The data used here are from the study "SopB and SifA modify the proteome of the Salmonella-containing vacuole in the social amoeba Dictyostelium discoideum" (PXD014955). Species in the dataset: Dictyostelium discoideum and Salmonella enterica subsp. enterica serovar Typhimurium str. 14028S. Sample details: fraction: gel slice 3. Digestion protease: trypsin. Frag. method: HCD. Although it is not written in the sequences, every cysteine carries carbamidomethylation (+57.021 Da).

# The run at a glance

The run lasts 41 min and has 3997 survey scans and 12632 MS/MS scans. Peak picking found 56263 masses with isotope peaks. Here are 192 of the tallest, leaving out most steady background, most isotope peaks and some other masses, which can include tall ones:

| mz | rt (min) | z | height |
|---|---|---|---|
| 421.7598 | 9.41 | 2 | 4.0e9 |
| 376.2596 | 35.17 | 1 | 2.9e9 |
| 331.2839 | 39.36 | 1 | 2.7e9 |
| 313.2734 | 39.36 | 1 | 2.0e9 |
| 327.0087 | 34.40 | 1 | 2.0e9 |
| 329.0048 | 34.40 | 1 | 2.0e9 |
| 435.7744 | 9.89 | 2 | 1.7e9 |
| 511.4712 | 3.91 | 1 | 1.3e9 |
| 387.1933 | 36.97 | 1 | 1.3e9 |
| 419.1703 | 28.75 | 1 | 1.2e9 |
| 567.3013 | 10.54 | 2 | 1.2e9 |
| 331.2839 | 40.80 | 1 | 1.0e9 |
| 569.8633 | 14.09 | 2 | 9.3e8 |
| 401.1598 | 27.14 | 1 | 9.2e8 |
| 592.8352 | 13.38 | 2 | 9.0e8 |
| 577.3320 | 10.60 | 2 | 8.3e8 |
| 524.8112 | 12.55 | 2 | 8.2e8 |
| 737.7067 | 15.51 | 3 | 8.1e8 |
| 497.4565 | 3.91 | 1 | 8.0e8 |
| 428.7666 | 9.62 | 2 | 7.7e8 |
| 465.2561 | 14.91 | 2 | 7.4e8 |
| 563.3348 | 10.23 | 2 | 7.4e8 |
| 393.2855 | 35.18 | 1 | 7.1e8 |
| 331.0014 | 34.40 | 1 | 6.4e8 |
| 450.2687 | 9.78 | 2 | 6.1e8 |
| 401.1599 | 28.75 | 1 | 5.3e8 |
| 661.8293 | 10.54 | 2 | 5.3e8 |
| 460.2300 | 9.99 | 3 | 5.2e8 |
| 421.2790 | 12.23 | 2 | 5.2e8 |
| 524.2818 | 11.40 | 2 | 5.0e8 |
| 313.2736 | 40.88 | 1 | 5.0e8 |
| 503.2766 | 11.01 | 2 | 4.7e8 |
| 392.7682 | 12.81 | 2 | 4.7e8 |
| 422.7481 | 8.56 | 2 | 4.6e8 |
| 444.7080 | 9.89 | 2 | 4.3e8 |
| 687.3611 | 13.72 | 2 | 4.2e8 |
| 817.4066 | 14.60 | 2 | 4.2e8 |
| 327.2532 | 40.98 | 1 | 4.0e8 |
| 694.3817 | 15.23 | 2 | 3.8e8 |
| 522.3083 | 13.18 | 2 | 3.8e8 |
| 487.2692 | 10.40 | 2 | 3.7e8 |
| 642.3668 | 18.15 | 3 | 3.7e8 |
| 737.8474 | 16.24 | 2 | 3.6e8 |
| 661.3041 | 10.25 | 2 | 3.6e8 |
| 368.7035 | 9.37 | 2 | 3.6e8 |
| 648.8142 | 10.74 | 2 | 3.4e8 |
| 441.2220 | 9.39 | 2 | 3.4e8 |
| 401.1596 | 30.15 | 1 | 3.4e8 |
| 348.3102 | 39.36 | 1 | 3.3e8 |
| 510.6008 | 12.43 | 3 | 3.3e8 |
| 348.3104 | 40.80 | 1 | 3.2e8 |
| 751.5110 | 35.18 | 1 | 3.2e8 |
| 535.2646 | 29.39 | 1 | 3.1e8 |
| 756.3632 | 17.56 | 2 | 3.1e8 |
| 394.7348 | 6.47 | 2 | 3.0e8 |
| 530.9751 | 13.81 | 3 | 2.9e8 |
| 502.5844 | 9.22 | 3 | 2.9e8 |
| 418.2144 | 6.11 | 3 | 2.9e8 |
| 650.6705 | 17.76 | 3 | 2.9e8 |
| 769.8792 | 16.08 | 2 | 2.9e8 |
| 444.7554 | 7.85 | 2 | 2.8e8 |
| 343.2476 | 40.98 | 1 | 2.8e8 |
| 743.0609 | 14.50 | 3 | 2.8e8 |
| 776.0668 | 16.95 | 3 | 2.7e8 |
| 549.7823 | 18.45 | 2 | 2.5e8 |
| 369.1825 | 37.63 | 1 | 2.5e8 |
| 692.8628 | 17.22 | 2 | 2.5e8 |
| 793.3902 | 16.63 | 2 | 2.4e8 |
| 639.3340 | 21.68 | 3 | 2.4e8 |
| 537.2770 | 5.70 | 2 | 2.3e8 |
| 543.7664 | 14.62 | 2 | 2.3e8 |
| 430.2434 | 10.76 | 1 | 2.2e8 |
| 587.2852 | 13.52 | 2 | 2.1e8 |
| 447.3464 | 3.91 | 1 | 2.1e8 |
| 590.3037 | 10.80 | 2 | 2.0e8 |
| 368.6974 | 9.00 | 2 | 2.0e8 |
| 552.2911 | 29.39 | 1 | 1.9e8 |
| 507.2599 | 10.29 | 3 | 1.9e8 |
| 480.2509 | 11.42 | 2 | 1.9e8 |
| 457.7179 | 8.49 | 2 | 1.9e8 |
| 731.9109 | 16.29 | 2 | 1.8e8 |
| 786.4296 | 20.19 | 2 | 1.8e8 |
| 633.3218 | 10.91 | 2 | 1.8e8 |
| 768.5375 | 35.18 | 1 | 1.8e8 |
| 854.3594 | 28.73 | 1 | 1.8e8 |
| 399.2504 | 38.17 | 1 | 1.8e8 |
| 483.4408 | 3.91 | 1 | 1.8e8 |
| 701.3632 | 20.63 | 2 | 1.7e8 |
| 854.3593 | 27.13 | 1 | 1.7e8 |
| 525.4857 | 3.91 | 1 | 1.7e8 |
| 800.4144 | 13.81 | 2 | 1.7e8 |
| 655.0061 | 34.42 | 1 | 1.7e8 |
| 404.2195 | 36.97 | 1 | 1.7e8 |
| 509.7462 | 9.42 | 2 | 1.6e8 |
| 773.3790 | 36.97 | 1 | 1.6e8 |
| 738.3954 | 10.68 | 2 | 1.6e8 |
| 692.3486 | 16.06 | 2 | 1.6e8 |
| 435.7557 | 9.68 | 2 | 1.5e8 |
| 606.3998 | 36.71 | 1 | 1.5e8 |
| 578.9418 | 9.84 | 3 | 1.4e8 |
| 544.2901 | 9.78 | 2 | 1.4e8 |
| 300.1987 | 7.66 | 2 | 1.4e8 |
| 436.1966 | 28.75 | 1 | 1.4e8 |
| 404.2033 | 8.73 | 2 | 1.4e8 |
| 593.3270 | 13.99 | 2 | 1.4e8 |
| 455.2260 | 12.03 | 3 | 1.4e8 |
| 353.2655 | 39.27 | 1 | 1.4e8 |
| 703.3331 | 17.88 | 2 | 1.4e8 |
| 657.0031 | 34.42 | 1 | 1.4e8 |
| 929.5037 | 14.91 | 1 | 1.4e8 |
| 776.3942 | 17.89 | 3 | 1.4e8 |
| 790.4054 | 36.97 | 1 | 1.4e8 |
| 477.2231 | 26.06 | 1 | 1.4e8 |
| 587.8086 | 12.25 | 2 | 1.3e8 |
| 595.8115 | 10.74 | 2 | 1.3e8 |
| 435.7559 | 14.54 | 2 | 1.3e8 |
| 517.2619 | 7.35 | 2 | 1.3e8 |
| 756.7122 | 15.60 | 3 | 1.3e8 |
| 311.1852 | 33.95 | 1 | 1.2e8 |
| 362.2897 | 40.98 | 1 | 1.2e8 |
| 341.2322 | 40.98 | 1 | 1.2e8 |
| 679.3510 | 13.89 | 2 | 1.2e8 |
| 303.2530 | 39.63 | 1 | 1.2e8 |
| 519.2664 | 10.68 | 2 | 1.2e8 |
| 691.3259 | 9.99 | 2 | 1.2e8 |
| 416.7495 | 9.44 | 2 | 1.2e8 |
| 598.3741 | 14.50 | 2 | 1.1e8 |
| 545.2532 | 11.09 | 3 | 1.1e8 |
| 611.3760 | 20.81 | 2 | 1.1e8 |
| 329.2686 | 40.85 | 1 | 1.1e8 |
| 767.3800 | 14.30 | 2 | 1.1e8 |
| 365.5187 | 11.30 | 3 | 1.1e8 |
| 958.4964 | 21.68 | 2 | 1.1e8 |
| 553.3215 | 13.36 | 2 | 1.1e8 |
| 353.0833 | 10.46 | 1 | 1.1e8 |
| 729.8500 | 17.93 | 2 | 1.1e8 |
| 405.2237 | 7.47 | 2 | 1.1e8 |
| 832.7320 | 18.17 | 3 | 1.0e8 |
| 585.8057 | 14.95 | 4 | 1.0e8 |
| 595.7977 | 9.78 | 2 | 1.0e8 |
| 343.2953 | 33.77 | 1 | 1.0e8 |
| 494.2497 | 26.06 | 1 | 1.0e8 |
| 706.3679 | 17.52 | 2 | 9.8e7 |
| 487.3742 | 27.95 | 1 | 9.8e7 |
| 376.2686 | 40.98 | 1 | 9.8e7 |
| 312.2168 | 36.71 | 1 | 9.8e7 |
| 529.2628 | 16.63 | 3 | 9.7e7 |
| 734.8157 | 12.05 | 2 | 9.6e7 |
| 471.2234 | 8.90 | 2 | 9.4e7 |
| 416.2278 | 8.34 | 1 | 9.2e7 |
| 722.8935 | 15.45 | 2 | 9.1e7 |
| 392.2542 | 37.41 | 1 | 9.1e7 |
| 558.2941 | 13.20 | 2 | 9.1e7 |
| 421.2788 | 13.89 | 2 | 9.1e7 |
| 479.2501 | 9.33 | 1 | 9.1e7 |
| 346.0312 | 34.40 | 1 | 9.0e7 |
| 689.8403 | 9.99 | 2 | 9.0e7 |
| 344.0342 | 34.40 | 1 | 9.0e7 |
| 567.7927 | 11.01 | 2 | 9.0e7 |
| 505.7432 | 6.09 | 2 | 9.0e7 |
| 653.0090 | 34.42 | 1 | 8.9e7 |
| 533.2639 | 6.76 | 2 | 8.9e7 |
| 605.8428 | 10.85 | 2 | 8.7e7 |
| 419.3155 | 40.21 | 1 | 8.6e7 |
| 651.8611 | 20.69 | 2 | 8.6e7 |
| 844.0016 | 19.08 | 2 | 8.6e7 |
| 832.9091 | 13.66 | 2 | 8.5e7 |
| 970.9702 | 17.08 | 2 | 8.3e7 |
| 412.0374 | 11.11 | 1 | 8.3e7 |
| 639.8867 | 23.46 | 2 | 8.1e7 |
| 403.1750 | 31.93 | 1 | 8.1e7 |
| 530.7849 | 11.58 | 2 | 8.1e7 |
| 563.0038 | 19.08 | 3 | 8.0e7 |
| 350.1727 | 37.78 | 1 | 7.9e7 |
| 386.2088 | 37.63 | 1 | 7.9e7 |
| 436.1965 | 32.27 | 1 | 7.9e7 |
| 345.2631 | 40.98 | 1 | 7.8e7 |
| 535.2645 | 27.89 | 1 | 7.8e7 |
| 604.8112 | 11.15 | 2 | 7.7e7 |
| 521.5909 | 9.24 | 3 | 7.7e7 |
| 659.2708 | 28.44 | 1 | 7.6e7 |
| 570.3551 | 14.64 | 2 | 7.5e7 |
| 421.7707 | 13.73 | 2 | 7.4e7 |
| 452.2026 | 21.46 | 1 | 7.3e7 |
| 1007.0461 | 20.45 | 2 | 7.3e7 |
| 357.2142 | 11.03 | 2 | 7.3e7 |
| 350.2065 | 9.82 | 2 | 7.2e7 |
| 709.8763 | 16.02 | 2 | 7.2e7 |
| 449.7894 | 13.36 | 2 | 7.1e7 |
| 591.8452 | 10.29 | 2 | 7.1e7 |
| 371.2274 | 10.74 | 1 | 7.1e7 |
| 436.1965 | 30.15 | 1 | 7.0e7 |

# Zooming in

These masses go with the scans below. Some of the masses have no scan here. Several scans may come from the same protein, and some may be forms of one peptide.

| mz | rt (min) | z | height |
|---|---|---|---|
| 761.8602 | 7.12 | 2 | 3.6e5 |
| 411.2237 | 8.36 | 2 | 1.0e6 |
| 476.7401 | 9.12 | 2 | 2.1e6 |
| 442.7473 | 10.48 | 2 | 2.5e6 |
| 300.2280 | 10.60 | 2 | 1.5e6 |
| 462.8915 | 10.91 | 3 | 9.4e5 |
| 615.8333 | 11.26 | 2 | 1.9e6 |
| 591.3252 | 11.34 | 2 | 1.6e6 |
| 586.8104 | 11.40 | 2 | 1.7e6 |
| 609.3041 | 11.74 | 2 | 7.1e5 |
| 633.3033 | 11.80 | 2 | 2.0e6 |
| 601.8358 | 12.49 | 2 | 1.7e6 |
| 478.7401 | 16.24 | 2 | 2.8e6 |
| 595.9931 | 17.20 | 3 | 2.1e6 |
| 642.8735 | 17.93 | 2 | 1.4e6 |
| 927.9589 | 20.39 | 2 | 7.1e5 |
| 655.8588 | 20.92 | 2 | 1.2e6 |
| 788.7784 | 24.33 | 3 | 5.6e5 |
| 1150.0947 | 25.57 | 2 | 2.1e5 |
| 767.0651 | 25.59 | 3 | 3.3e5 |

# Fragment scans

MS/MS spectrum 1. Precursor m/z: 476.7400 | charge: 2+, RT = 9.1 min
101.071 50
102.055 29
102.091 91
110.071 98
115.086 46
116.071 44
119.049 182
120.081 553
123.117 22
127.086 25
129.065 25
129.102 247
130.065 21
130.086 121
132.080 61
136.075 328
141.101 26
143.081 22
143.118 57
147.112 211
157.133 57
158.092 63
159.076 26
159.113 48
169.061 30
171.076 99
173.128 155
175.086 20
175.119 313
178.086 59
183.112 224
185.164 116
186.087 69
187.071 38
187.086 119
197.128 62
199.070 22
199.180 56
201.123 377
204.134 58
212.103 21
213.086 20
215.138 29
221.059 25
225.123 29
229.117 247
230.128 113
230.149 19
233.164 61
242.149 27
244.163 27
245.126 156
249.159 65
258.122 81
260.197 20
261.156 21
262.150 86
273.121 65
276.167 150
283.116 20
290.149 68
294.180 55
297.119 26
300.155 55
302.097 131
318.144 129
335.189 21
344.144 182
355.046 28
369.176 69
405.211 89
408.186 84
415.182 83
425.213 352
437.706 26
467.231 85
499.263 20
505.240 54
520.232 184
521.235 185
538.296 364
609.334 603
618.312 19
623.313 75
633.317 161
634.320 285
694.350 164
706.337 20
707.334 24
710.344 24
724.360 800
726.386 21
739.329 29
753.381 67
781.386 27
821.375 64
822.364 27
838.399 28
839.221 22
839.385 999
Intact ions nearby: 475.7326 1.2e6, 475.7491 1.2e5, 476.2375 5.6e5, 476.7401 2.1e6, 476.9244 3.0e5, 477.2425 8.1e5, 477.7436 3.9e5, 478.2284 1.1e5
First choice: IDDALYSR (high)
Source protein: Ubiquitin-like modifier-activating enzyme 1 (uba1, Q55C16)
Peak identities: y7 = 839.385; y6 = 724.360; y5 = 609.334; a2 = 201.123; y4 = 538.296; y3 = 425.213; Imm-Y = 136.075; y1 = 175.119; b2 = 229.117; b3 = 344.144; y2-NH3 = 245.126; int(DDA) = 302.097; y2 = 262.150; y3-NH3 = 408.186; b4 = 415.182; y7-H2O = 821.375; y1-NH3 = 158.092; int(DAL) = 300.155; int(DA) = 187.071; y7-NH3 = 822.364; int(DA-CO) = 159.076; y6-NH3 = 707.334

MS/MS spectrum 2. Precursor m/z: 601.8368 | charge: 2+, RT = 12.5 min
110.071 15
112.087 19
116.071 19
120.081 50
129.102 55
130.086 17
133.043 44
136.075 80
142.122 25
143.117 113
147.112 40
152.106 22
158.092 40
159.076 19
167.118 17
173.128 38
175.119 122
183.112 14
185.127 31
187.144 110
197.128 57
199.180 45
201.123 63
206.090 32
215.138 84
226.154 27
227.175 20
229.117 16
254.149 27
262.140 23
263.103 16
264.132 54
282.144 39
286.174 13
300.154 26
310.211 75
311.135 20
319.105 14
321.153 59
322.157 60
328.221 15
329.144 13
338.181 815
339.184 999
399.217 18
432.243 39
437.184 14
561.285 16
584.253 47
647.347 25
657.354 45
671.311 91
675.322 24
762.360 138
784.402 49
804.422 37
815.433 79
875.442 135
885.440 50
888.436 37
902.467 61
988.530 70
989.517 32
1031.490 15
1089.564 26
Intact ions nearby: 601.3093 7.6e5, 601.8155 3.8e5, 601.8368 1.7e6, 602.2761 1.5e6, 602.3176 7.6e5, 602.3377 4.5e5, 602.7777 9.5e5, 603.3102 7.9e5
First choice: LTILSNEGLDK (high)
Source protein: EGF-like domain-containing protein (DDB_G0295675, B0G165)
Peak identities: y7 = 762.360; y8 = 875.442; a2 = 187.144; b2 = 215.138; b3-H2O = 310.211; y9 = 988.530; b2-H2O = 197.128; y1-H2O = 129.102; y1 = 147.112; y4 = 432.243; y10 = 1089.564; y6 = 675.322; y2 = 262.140; y1-NH3 = 130.086; y5 = 561.285; b3 = 328.221

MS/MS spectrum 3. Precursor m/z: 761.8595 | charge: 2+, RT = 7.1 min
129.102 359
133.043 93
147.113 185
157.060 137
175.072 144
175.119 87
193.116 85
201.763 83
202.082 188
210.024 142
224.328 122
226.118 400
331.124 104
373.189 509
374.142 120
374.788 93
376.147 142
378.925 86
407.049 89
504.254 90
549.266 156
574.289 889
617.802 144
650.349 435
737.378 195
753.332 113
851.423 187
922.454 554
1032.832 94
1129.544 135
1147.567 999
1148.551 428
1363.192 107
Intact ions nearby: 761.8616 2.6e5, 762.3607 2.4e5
First choice: SSNSPQANSPSFTAK (high)
Source protein: Myosin IA heavy chain (myoA, P22467)
Peak identities: y11 = 1147.567; y11^2 = 574.289; y9 = 922.454; y6 = 650.349; int(PQ) = 226.118; y1-H2O = 129.102; y7 = 737.378; int(SN) = 202.082; y8 = 851.423; y1 = 147.113; b2 = 175.072; y12^2 = 617.802; b4 = 376.147; b2-H2O = 157.060; y11-H2O = 1129.544

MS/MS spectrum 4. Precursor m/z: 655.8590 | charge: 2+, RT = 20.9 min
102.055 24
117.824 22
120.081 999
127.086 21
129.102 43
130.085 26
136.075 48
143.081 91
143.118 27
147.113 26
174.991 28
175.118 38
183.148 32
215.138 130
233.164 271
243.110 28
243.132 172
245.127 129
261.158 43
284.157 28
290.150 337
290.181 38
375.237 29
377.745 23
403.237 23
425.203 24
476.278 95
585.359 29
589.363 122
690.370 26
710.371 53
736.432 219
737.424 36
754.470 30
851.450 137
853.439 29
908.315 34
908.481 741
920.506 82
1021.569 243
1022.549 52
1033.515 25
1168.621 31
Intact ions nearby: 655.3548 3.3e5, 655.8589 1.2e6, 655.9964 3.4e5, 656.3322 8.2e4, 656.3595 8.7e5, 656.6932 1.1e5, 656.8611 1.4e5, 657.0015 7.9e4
First choice: AAFIGDFLSLTR (high)
Source protein: Myosin IA heavy chain (myoA, P22467)
Peak identities: Imm-F = 120.081; y8 = 908.481; b3 = 290.150; int(FI-CO) = 233.164; y9 = 1021.569; y6 = 736.432; y7 = 851.450; int(LT) = 215.138; y5 = 589.363; y4 = 476.278; b2 = 143.081; int(FI) = 261.158; y1 = 175.118; y10 = 1168.621; a4 = 375.237; b4 = 403.237

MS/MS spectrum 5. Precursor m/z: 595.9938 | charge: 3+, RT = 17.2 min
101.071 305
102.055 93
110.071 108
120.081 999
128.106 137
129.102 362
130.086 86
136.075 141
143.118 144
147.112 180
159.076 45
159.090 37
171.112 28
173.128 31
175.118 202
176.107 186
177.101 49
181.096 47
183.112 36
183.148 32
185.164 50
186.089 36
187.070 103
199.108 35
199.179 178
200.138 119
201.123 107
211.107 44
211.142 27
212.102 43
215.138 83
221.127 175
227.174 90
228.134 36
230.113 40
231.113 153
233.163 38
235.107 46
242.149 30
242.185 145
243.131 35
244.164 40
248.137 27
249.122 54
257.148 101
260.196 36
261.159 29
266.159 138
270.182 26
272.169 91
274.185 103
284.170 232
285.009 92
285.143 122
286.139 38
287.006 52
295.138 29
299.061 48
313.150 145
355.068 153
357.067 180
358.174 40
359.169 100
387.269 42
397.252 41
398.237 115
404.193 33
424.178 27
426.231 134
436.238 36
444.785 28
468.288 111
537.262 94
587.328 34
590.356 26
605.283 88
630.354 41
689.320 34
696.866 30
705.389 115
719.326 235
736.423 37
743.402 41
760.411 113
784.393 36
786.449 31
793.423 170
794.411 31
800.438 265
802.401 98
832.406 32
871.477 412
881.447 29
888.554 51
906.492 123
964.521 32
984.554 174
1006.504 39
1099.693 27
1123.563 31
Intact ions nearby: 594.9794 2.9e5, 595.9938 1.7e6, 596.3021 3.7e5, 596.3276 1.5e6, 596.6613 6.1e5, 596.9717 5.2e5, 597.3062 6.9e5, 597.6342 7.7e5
First choice: FTQPTNLLAGFQAIHK (high)
Source protein: Ubiquitin-like modifier-activating enzyme 1 (uba1, Q55C16)
Peak identities: Imm-F = 120.081; y8 = 871.477; y1-H2O = 129.102; Imm-Q = 101.071; y7 = 800.438; y2 = 284.170; y1 = 147.112; a2 = 221.127; y9 = 984.554; b2-H2O = 231.113; int(PTN) = 313.150; y2-H2O = 266.159; int(PTNL) = 426.231; y13^2 = 705.389; y14-H2O^2 = 760.411; y4 = 468.288; Imm-H = 110.071; b3-H2O = 359.169; b7 = 802.401; y1-NH3 = 130.086; b2 = 249.122; y3 = 397.252; y6 = 743.402; b7-H2O = 784.393; y8^2 = 436.238; b6 = 689.320; int(LAG) = 242.149; y13-NH3^2 = 696.866; int(PTN-H2O) = 295.138

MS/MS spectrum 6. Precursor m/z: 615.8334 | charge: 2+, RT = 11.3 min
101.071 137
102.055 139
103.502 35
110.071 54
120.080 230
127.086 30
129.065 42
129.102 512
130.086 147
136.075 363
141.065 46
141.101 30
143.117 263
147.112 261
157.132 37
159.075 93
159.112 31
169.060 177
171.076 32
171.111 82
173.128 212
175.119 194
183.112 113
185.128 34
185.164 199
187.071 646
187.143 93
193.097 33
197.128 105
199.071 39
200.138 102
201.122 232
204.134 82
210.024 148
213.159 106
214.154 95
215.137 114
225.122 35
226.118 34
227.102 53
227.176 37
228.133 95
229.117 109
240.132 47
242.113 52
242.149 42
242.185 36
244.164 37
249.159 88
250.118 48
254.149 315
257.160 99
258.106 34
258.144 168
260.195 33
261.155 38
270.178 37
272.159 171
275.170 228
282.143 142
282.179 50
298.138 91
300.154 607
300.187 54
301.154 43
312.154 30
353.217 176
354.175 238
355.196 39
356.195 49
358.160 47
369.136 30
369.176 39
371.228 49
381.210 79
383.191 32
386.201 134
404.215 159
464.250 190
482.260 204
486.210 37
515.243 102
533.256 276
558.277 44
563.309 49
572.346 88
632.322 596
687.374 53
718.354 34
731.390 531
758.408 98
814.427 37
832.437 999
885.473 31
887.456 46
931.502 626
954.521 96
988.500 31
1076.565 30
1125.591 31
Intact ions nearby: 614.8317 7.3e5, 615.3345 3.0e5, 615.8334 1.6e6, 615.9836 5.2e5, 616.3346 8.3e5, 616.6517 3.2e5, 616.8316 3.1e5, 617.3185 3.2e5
First choice: EGIVTVVEEQK (high)
Source protein: Ubiquitin-like modifier-activating enzyme 1 (uba1, Q55C16)
Peak identities: y7 = 832.437; b2 = 187.071; y8 = 931.502; b3 = 300.154; y5 = 632.322; y6 = 731.390; y1-H2O = 129.102; y4 = 533.256; int(GI-CO) = 143.117; y1 = 147.112; int(VT) = 201.122; y2 = 275.170; int(VT-CO) = 173.128; b5-H2O = 482.260; int(IV-CO) = 185.164; b2-H2O = 169.060; a3 = 272.159; y2-NH3 = 258.144; y3 = 404.215; y1-NH3 = 130.086; b3-H2O = 282.143; a1 = 102.055; Imm-Q = 101.071; y3-H2O = 386.201; int(VT-H2O) = 183.112; int(VE) = 229.117; int(IV) = 213.159; y4-H2O = 515.243; y2-H2O = 257.160; a2 = 159.075; int(GI) = 171.111; b4-H2O = 381.210; int(GIVT) = 371.228; int(VEE) = 358.160; y7-H2O = 814.427; int(GIV) = 270.178; int(EQ) = 258.106

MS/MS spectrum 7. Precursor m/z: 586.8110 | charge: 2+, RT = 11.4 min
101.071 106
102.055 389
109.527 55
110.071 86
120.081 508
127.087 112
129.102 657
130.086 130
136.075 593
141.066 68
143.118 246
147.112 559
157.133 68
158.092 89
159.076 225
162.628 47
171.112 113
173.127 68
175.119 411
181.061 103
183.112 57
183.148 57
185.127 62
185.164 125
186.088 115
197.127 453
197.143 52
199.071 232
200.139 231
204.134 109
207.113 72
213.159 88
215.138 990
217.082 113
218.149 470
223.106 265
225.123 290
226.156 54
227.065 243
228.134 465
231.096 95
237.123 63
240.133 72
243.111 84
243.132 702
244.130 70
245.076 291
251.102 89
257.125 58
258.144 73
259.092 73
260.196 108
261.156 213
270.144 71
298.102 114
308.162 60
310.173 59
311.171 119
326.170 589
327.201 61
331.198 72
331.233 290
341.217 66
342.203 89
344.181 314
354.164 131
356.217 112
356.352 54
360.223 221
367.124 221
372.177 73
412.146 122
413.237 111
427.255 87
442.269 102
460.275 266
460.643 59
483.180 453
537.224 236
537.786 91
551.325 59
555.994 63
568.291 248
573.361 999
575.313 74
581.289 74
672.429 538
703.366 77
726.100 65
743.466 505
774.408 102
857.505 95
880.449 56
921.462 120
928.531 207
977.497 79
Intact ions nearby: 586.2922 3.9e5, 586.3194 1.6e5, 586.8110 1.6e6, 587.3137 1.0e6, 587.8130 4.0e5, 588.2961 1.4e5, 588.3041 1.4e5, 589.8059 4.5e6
First choice: EDANAVIEIAK (high)
Source protein: Ubiquitin-like modifier-activating enzyme 1 (uba1, Q55C16)
Peak identities: y5 = 573.361; y1-H2O = 129.102; y1 = 147.112; y6 = 672.429; y7 = 743.466; y2 = 218.149; b5-H2O = 483.180; a1 = 102.055; b2 = 245.076; y3 = 331.233; y4 = 460.275; b2-H2O = 227.065; y2-H2O = 200.139; y9 = 928.531; y1-NH3 = 130.086; b4-H2O = 412.146; b3-H2O = 298.102; a2 = 217.082; int(IEI) = 356.217; int(AVIE) = 413.237; y4-H2O = 442.269; y8 = 857.505; int(VIE) = 342.203; int(IEIA) = 427.255; int(ANA) = 257.125

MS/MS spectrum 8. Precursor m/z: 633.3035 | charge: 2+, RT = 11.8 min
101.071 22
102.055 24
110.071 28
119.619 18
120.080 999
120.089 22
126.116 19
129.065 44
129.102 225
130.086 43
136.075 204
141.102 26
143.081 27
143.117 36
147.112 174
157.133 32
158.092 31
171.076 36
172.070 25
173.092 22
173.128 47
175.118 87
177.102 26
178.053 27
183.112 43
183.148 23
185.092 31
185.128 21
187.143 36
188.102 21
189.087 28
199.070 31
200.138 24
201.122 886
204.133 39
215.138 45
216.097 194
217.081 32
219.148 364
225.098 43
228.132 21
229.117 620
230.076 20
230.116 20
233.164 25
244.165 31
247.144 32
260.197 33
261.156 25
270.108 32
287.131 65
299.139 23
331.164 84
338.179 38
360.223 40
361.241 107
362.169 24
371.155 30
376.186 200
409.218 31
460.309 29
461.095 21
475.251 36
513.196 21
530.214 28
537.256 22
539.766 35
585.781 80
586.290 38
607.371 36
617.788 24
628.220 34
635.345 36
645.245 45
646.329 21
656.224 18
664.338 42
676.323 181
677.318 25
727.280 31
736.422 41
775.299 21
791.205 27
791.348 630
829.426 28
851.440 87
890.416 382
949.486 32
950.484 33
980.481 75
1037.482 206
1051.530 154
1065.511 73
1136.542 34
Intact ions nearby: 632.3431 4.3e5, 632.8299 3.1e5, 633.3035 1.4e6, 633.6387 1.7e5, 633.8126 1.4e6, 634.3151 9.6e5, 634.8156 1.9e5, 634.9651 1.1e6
First choice: DLFVDSNDNVK (high)
Source protein: EGF-like domain-containing protein (DDB_G0295675, B0G165)
Peak identities: Imm-F = 120.080; a2 = 201.122; b7 = 791.348; b2 = 229.117; y8 = 890.416; int(FV-CO) = 219.148; y1-H2O = 129.102; y9 = 1037.482; b3 = 376.186; y6 = 676.323; y1 = 147.112; y1-NH3 = 130.086; y3 = 360.223; b4 = 475.251; int(FV) = 247.144; int(LF) = 261.156; int(LF-CO) = 233.164; b6 = 677.318; int(FVD) = 362.169; int(ND) = 230.076

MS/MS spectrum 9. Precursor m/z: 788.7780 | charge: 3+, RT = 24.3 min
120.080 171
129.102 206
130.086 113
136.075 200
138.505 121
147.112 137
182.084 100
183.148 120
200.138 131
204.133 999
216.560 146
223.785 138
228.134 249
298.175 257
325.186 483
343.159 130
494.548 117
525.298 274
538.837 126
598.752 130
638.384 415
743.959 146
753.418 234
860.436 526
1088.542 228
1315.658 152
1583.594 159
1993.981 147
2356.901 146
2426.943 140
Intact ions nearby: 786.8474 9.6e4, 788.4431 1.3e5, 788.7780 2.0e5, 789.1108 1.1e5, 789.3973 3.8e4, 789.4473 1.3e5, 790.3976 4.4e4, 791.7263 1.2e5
First choice: ISPINIPSLINLDLSNNELVGK with an M+1 precursor (fairly high)
Source protein: EGF-like domain-containing protein (DDB_G0295675, B0G165)
Peak identities: y2 = 204.133; y8 = 860.436; int(PIN) = 325.186; b6 = 638.384; b5 = 525.298; b3 = 298.175; int(IN) = 228.134; y10 = 1088.542; y1-H2O = 129.102; y1 = 147.112; int(IN-CO) = 200.138; int(NLD) = 343.159; y1-NH3 = 130.086

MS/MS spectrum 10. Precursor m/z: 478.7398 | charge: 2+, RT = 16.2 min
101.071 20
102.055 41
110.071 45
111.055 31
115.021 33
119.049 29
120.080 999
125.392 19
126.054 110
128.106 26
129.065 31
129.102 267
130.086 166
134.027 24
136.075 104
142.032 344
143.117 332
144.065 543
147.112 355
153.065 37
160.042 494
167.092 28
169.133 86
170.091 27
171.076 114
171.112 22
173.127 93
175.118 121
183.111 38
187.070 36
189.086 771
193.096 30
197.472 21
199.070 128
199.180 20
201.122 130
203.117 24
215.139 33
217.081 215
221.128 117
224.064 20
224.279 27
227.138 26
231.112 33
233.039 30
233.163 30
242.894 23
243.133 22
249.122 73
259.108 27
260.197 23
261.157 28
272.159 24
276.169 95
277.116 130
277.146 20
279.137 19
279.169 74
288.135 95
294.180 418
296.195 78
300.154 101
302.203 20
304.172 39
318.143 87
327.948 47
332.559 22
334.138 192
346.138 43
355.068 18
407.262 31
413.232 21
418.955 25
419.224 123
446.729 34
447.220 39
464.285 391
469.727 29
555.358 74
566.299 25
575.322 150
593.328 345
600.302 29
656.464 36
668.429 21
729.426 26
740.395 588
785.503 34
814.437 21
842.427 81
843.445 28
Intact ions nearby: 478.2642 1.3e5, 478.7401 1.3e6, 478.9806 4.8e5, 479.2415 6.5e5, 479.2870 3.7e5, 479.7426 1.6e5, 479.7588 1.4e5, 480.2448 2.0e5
First choice: DTFEGLFK (high)
Source protein: Ubiquitin-like modifier-activating enzyme 1 (uba1, Q55C16)
Peak identities: Imm-F = 120.080; a2 = 189.086; y6 = 740.395; y2 = 294.180; y4 = 464.285; y1 = 147.112; y5 = 593.328; int(GL-CO) = 143.117; y1-H2O = 129.102; b2 = 217.081; int(FEG) = 334.138; y1-NH3 = 130.086; y5-H2O = 575.322; int(FE) = 277.116; b2-H2O = 199.070; int(TF-CO) = 221.128; int(EGL) = 300.154; y2-H2O = 276.169; int(TF) = 249.122; b3-H2O = 346.138; Imm-E = 102.055; int(FEGL) = 447.220; int(EG) = 187.070; int(TF-H2O) = 231.112; y3 = 407.262; int(LF-CO) = 233.163; int(LF) = 261.157; int(FE-H2O) = 259.108; int(GL) = 171.112

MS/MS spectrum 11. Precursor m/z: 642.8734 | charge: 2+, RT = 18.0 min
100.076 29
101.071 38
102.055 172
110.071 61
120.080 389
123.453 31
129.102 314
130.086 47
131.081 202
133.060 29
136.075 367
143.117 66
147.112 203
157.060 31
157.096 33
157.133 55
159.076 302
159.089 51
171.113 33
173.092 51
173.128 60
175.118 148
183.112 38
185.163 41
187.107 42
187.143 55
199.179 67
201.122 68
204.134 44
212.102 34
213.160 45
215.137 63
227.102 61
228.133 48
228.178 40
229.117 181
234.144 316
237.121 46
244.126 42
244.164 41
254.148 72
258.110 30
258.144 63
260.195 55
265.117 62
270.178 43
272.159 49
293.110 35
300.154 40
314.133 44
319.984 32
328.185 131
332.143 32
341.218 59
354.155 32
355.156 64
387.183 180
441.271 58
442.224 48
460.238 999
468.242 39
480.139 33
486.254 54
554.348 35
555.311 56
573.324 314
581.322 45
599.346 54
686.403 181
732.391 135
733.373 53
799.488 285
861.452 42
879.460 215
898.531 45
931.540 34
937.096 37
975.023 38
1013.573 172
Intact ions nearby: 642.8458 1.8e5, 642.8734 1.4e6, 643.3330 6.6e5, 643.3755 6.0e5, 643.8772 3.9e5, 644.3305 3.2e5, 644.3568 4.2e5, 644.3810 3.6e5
First choice: SAIDVLLLPESK (high)
Source protein: Uncharacterized protein (DDB_G0268684, Q55F07)
Peak identities: y4 = 460.238; y2 = 234.144; y1-H2O = 129.102; y5 = 573.324; b2 = 159.076; y7 = 799.488; y1 = 147.112; a2 = 131.081; int(ID) = 229.117; y6 = 686.403; b4 = 387.183; Imm-E = 102.055; y9 = 1013.573; int(IDV) = 328.185; b3-H2O = 254.148; int(ID-CO) = 201.122; int(PE) = 227.102; y8-NH3^2 = 441.271; y5-H2O = 555.311; b5 = 486.254; b3 = 272.159; y4-H2O = 442.224; y1-NH3 = 130.086; int(VL) = 213.160; b6-H2O = 581.322; int(PES) = 314.133; a3 = 244.164; int(VL-CO) = 185.163; int(AID) = 300.154; b5-H2O = 468.242

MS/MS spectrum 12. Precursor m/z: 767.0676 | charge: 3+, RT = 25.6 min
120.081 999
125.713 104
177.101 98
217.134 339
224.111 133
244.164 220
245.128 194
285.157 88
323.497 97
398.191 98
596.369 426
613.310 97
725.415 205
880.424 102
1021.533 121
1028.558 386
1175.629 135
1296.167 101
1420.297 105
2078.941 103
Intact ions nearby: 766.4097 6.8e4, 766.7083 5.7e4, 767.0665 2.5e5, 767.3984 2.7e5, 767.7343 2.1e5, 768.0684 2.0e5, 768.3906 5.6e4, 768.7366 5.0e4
First choice: STFM[Oxidation]NLGIPFFGFVEPIAAPK (fairly high)
Source protein: Ubiquitin-like modifier-activating enzyme 1 (uba1, Q55C16)
Peak identities: Imm-F = 120.081; y6 = 596.369; y10 = 1028.558; y2 = 244.164; y7 = 725.415; int(PF) = 245.128; y11 = 1175.629; b8 = 880.424

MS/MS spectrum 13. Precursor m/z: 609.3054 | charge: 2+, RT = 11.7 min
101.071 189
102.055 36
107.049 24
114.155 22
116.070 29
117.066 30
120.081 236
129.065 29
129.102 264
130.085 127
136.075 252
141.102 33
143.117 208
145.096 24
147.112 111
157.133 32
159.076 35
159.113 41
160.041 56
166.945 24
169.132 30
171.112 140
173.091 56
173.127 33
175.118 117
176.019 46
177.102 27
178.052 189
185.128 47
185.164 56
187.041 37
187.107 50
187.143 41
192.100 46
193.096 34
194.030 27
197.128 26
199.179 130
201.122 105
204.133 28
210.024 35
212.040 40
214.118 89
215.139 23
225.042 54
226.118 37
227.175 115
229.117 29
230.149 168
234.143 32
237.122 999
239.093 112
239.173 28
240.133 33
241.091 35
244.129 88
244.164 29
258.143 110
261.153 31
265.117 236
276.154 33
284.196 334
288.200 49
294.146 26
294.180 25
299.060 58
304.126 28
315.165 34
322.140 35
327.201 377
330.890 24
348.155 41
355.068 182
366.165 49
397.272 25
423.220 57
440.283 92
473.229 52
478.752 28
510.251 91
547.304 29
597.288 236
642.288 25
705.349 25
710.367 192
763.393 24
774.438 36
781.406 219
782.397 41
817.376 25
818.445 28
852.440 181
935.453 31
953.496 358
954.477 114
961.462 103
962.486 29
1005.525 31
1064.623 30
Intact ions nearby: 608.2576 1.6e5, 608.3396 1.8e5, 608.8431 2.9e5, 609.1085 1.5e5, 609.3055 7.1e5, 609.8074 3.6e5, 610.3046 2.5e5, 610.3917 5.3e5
First choice: TYTAAISSFEK (high)
Source protein: Uncharacterized protein (DDB_G0268684, Q55F07)
Peak identities: a2 = 237.122; y9 = 953.496; y1-H2O = 129.102; Imm-Y = 136.075; b2 = 265.117; y5 = 597.288; Imm-F = 120.081; y7 = 781.406; y6 = 710.367; y8 = 852.440; y1-NH3 = 130.085; y1 = 147.112; y2-H2O = 258.143; int(IS) = 201.122; y4 = 510.251; int(TAA) = 244.129; y3 = 423.220; int(TA) = 173.091; b3 = 366.165; int(AI) = 185.128; b3-H2O = 348.155; int(TAA-H2O) = 226.118; Imm-E = 102.055; int(SSF) = 322.140; int(IS-CO) = 173.127; y2 = 276.154; int(AI-CO) = 157.133; int(SSF-H2O) = 304.126; y7-H2O = 763.393; int(TA-CO) = 145.096

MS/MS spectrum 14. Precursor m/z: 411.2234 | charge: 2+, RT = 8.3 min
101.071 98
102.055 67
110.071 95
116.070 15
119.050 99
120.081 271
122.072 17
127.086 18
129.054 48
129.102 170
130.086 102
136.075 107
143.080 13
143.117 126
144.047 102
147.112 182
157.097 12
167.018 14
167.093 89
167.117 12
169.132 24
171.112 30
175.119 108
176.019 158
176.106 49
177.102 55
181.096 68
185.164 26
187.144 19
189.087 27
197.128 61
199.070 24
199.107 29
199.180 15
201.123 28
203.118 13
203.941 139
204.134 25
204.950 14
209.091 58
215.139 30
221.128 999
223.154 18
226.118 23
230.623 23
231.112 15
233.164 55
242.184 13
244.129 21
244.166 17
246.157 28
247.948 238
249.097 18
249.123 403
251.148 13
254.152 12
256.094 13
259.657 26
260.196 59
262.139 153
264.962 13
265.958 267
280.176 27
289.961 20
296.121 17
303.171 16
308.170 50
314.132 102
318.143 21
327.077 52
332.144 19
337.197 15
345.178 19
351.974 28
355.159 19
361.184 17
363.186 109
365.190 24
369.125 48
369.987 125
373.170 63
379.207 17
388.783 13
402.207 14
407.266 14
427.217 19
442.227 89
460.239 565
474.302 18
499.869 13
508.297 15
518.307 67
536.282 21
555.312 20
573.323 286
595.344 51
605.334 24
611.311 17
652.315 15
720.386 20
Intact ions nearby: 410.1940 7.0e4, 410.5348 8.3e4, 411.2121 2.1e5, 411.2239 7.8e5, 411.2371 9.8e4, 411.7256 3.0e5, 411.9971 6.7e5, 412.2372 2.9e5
First choice: TFIPTDK (high)
Source protein: Myosin IA heavy chain (myoA, P22467)
Peak identities: a2 = 221.128; y4 = 460.239; b2 = 249.123; y5 = 573.323; Imm-F = 120.081; y1 = 147.112; y1-H2O = 129.102; y2 = 262.139; y3 = 363.186; int(PTD) = 314.132; y1-NH3 = 130.086; y4-H2O = 442.227; int(PT-H2O) = 181.096; int(PT-CO) = 171.112; int(PT) = 199.107; y4^2 = 230.623; y2-H2O = 244.129; y6 = 720.386; y5-H2O = 555.312; y3-H2O = 345.178; int(IPTD) = 427.217; int(PTD-H2O) = 296.121; b2-H2O = 231.112

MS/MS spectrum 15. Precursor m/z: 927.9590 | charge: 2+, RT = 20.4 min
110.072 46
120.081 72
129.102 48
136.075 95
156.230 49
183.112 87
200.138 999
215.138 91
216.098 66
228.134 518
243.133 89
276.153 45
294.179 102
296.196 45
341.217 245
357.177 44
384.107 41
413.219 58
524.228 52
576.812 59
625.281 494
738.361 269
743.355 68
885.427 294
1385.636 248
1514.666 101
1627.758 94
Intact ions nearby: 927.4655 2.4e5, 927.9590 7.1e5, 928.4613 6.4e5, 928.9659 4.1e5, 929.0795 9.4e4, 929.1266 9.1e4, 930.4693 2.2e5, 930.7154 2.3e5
First choice: NILESGENIFITDDFK (high)
Source protein: Ubiquitin-like modifier-activating enzyme 1 (uba1, Q55C16)
Peak identities: a2 = 200.138; b2 = 228.134; y5 = 625.281; y7 = 885.427; y6 = 738.361; y12 = 1385.636; b3 = 341.217; y2 = 294.179; y13 = 1514.666; y14 = 1627.758; int(IT) = 215.138; int(LE) = 243.133; Imm-F = 120.081; b7 = 743.355; y4 = 524.228; y1-H2O = 129.102; int(ENI) = 357.177

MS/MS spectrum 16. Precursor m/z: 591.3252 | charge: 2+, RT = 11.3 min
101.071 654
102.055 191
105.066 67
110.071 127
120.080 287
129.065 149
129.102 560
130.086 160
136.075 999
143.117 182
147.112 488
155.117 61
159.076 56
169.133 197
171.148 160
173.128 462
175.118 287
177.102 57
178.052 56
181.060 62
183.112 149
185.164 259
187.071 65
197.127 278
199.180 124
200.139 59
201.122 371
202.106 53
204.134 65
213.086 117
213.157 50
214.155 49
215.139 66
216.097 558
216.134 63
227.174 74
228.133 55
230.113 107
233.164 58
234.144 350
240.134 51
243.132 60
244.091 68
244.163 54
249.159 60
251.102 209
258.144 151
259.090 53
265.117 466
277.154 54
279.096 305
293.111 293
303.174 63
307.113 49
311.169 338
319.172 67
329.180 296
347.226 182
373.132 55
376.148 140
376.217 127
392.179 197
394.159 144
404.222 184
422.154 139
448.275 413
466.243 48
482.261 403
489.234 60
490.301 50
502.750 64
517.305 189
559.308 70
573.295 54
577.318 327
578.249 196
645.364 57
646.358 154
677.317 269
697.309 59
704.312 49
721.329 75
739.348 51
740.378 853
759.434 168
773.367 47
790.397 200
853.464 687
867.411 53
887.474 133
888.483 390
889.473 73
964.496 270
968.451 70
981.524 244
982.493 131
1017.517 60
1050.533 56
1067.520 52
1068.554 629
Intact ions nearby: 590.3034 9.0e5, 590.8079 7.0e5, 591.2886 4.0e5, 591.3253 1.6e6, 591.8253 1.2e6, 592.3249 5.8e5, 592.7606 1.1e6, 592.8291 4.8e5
First choice: ISQLYETLSK (high)
Source protein: Ubiquitin-like modifier-activating enzyme 1 (uba1, Q55C16)
Peak identities: Imm-Y = 136.075; y6 = 740.378; y7 = 853.464; Imm-Q = 101.071; y9 = 1068.554; y1-H2O = 129.102; int(SQ) = 216.097; y1 = 147.112; int(YE-CO) = 265.117; a2 = 173.128; y4 = 448.275; y8-H2O^2 = 482.261; b2 = 201.122; y2 = 234.144; b3-H2O = 311.169; y5 = 577.318; b3 = 329.180; int(YE) = 293.111; int(TL-H2O) = 197.127; y8-NH3 = 964.496; y8 = 981.524; Imm-E = 102.055; y3 = 347.226; y1-NH3 = 130.086; b2-H2O = 183.112; int(YET) = 394.159; int(YET-H2O) = 376.148; y5-H2O = 559.308; int(TL) = 215.139; y2-H2O = 216.134; b9-H2O = 1017.517; int(LY-CO) = 249.159; y9-H2O = 1050.533; int(LY) = 277.154

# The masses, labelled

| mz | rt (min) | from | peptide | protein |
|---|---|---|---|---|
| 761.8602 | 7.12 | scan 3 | SSNSPQANSPSFTAK | myoA |
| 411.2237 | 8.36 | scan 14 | TFIPTDK | myoA |
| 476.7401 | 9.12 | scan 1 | IDDALYSR | uba1 |
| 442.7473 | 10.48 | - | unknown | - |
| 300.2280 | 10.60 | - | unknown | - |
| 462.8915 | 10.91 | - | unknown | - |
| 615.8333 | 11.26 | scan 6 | EGIVTVVEEQK | uba1 |
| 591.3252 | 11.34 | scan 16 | ISQLYETLSK | uba1 |
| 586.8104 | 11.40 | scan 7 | EDANAVIEIAK | uba1 |
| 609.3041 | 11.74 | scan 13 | TYTAAISSFEK | Uncharacterized protein (Q55F07) |
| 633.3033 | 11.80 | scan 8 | DLFVDSNDNVK | EGF-like domain-containing protein (B0G165) |
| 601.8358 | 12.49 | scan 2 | LTILSNEGLDK | EGF-like domain-containing protein (B0G165) |
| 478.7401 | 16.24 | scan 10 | DTFEGLFK | uba1 |
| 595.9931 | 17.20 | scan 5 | FTQPTNLLAGFQAIHK | uba1 |
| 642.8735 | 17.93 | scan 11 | SAIDVLLLPESK | Uncharacterized protein (Q55F07) |
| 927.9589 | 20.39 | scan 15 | NILESGENIFITDDFK | uba1 |
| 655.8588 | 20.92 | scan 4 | AAFIGDFLSLTR | myoA |
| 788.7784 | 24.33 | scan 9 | ISPINIPSLINLDLSNNELVGK with an M+1 precursor | EGF-like domain-containing protein (B0G165) |
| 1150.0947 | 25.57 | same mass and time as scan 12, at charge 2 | STFM[Oxidation]NLGIPFFGFVEPIAAPK | uba1 |
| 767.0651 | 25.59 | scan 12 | STFM[Oxidation]NLGIPFFGFVEPIAAPK | uba1 |

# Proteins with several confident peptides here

- Scans 1, 5, 6, 7, 10, 12, 15 and 16: 8 peptides of Ubiquitin-like modifier-activating enzyme 1 (uba1, Q55C16). These scans cover residues 13-20, 193-203, 272-303, 318-328, 610-617, 887-907 and 973-982 of its 1017 residues.
- Scans 2, 8 and 9: 3 peptides of EGF-like domain-containing protein (DDB_G0295675, B0G165). These scans cover residues 154-164, 226-236 and 369-390 of its 825 residues.
- Scans 3, 4 and 14: 3 peptides of Myosin IA heavy chain (myoA, P22467). These scans cover residues 574-580, 792-803 and 955-969 of its 994 residues.
- Scans 11 and 13: 2 peptides of Uncharacterized protein (DDB_G0268684, Q55F07). These scans cover residues 239-249 and 671-682 of its 752 residues.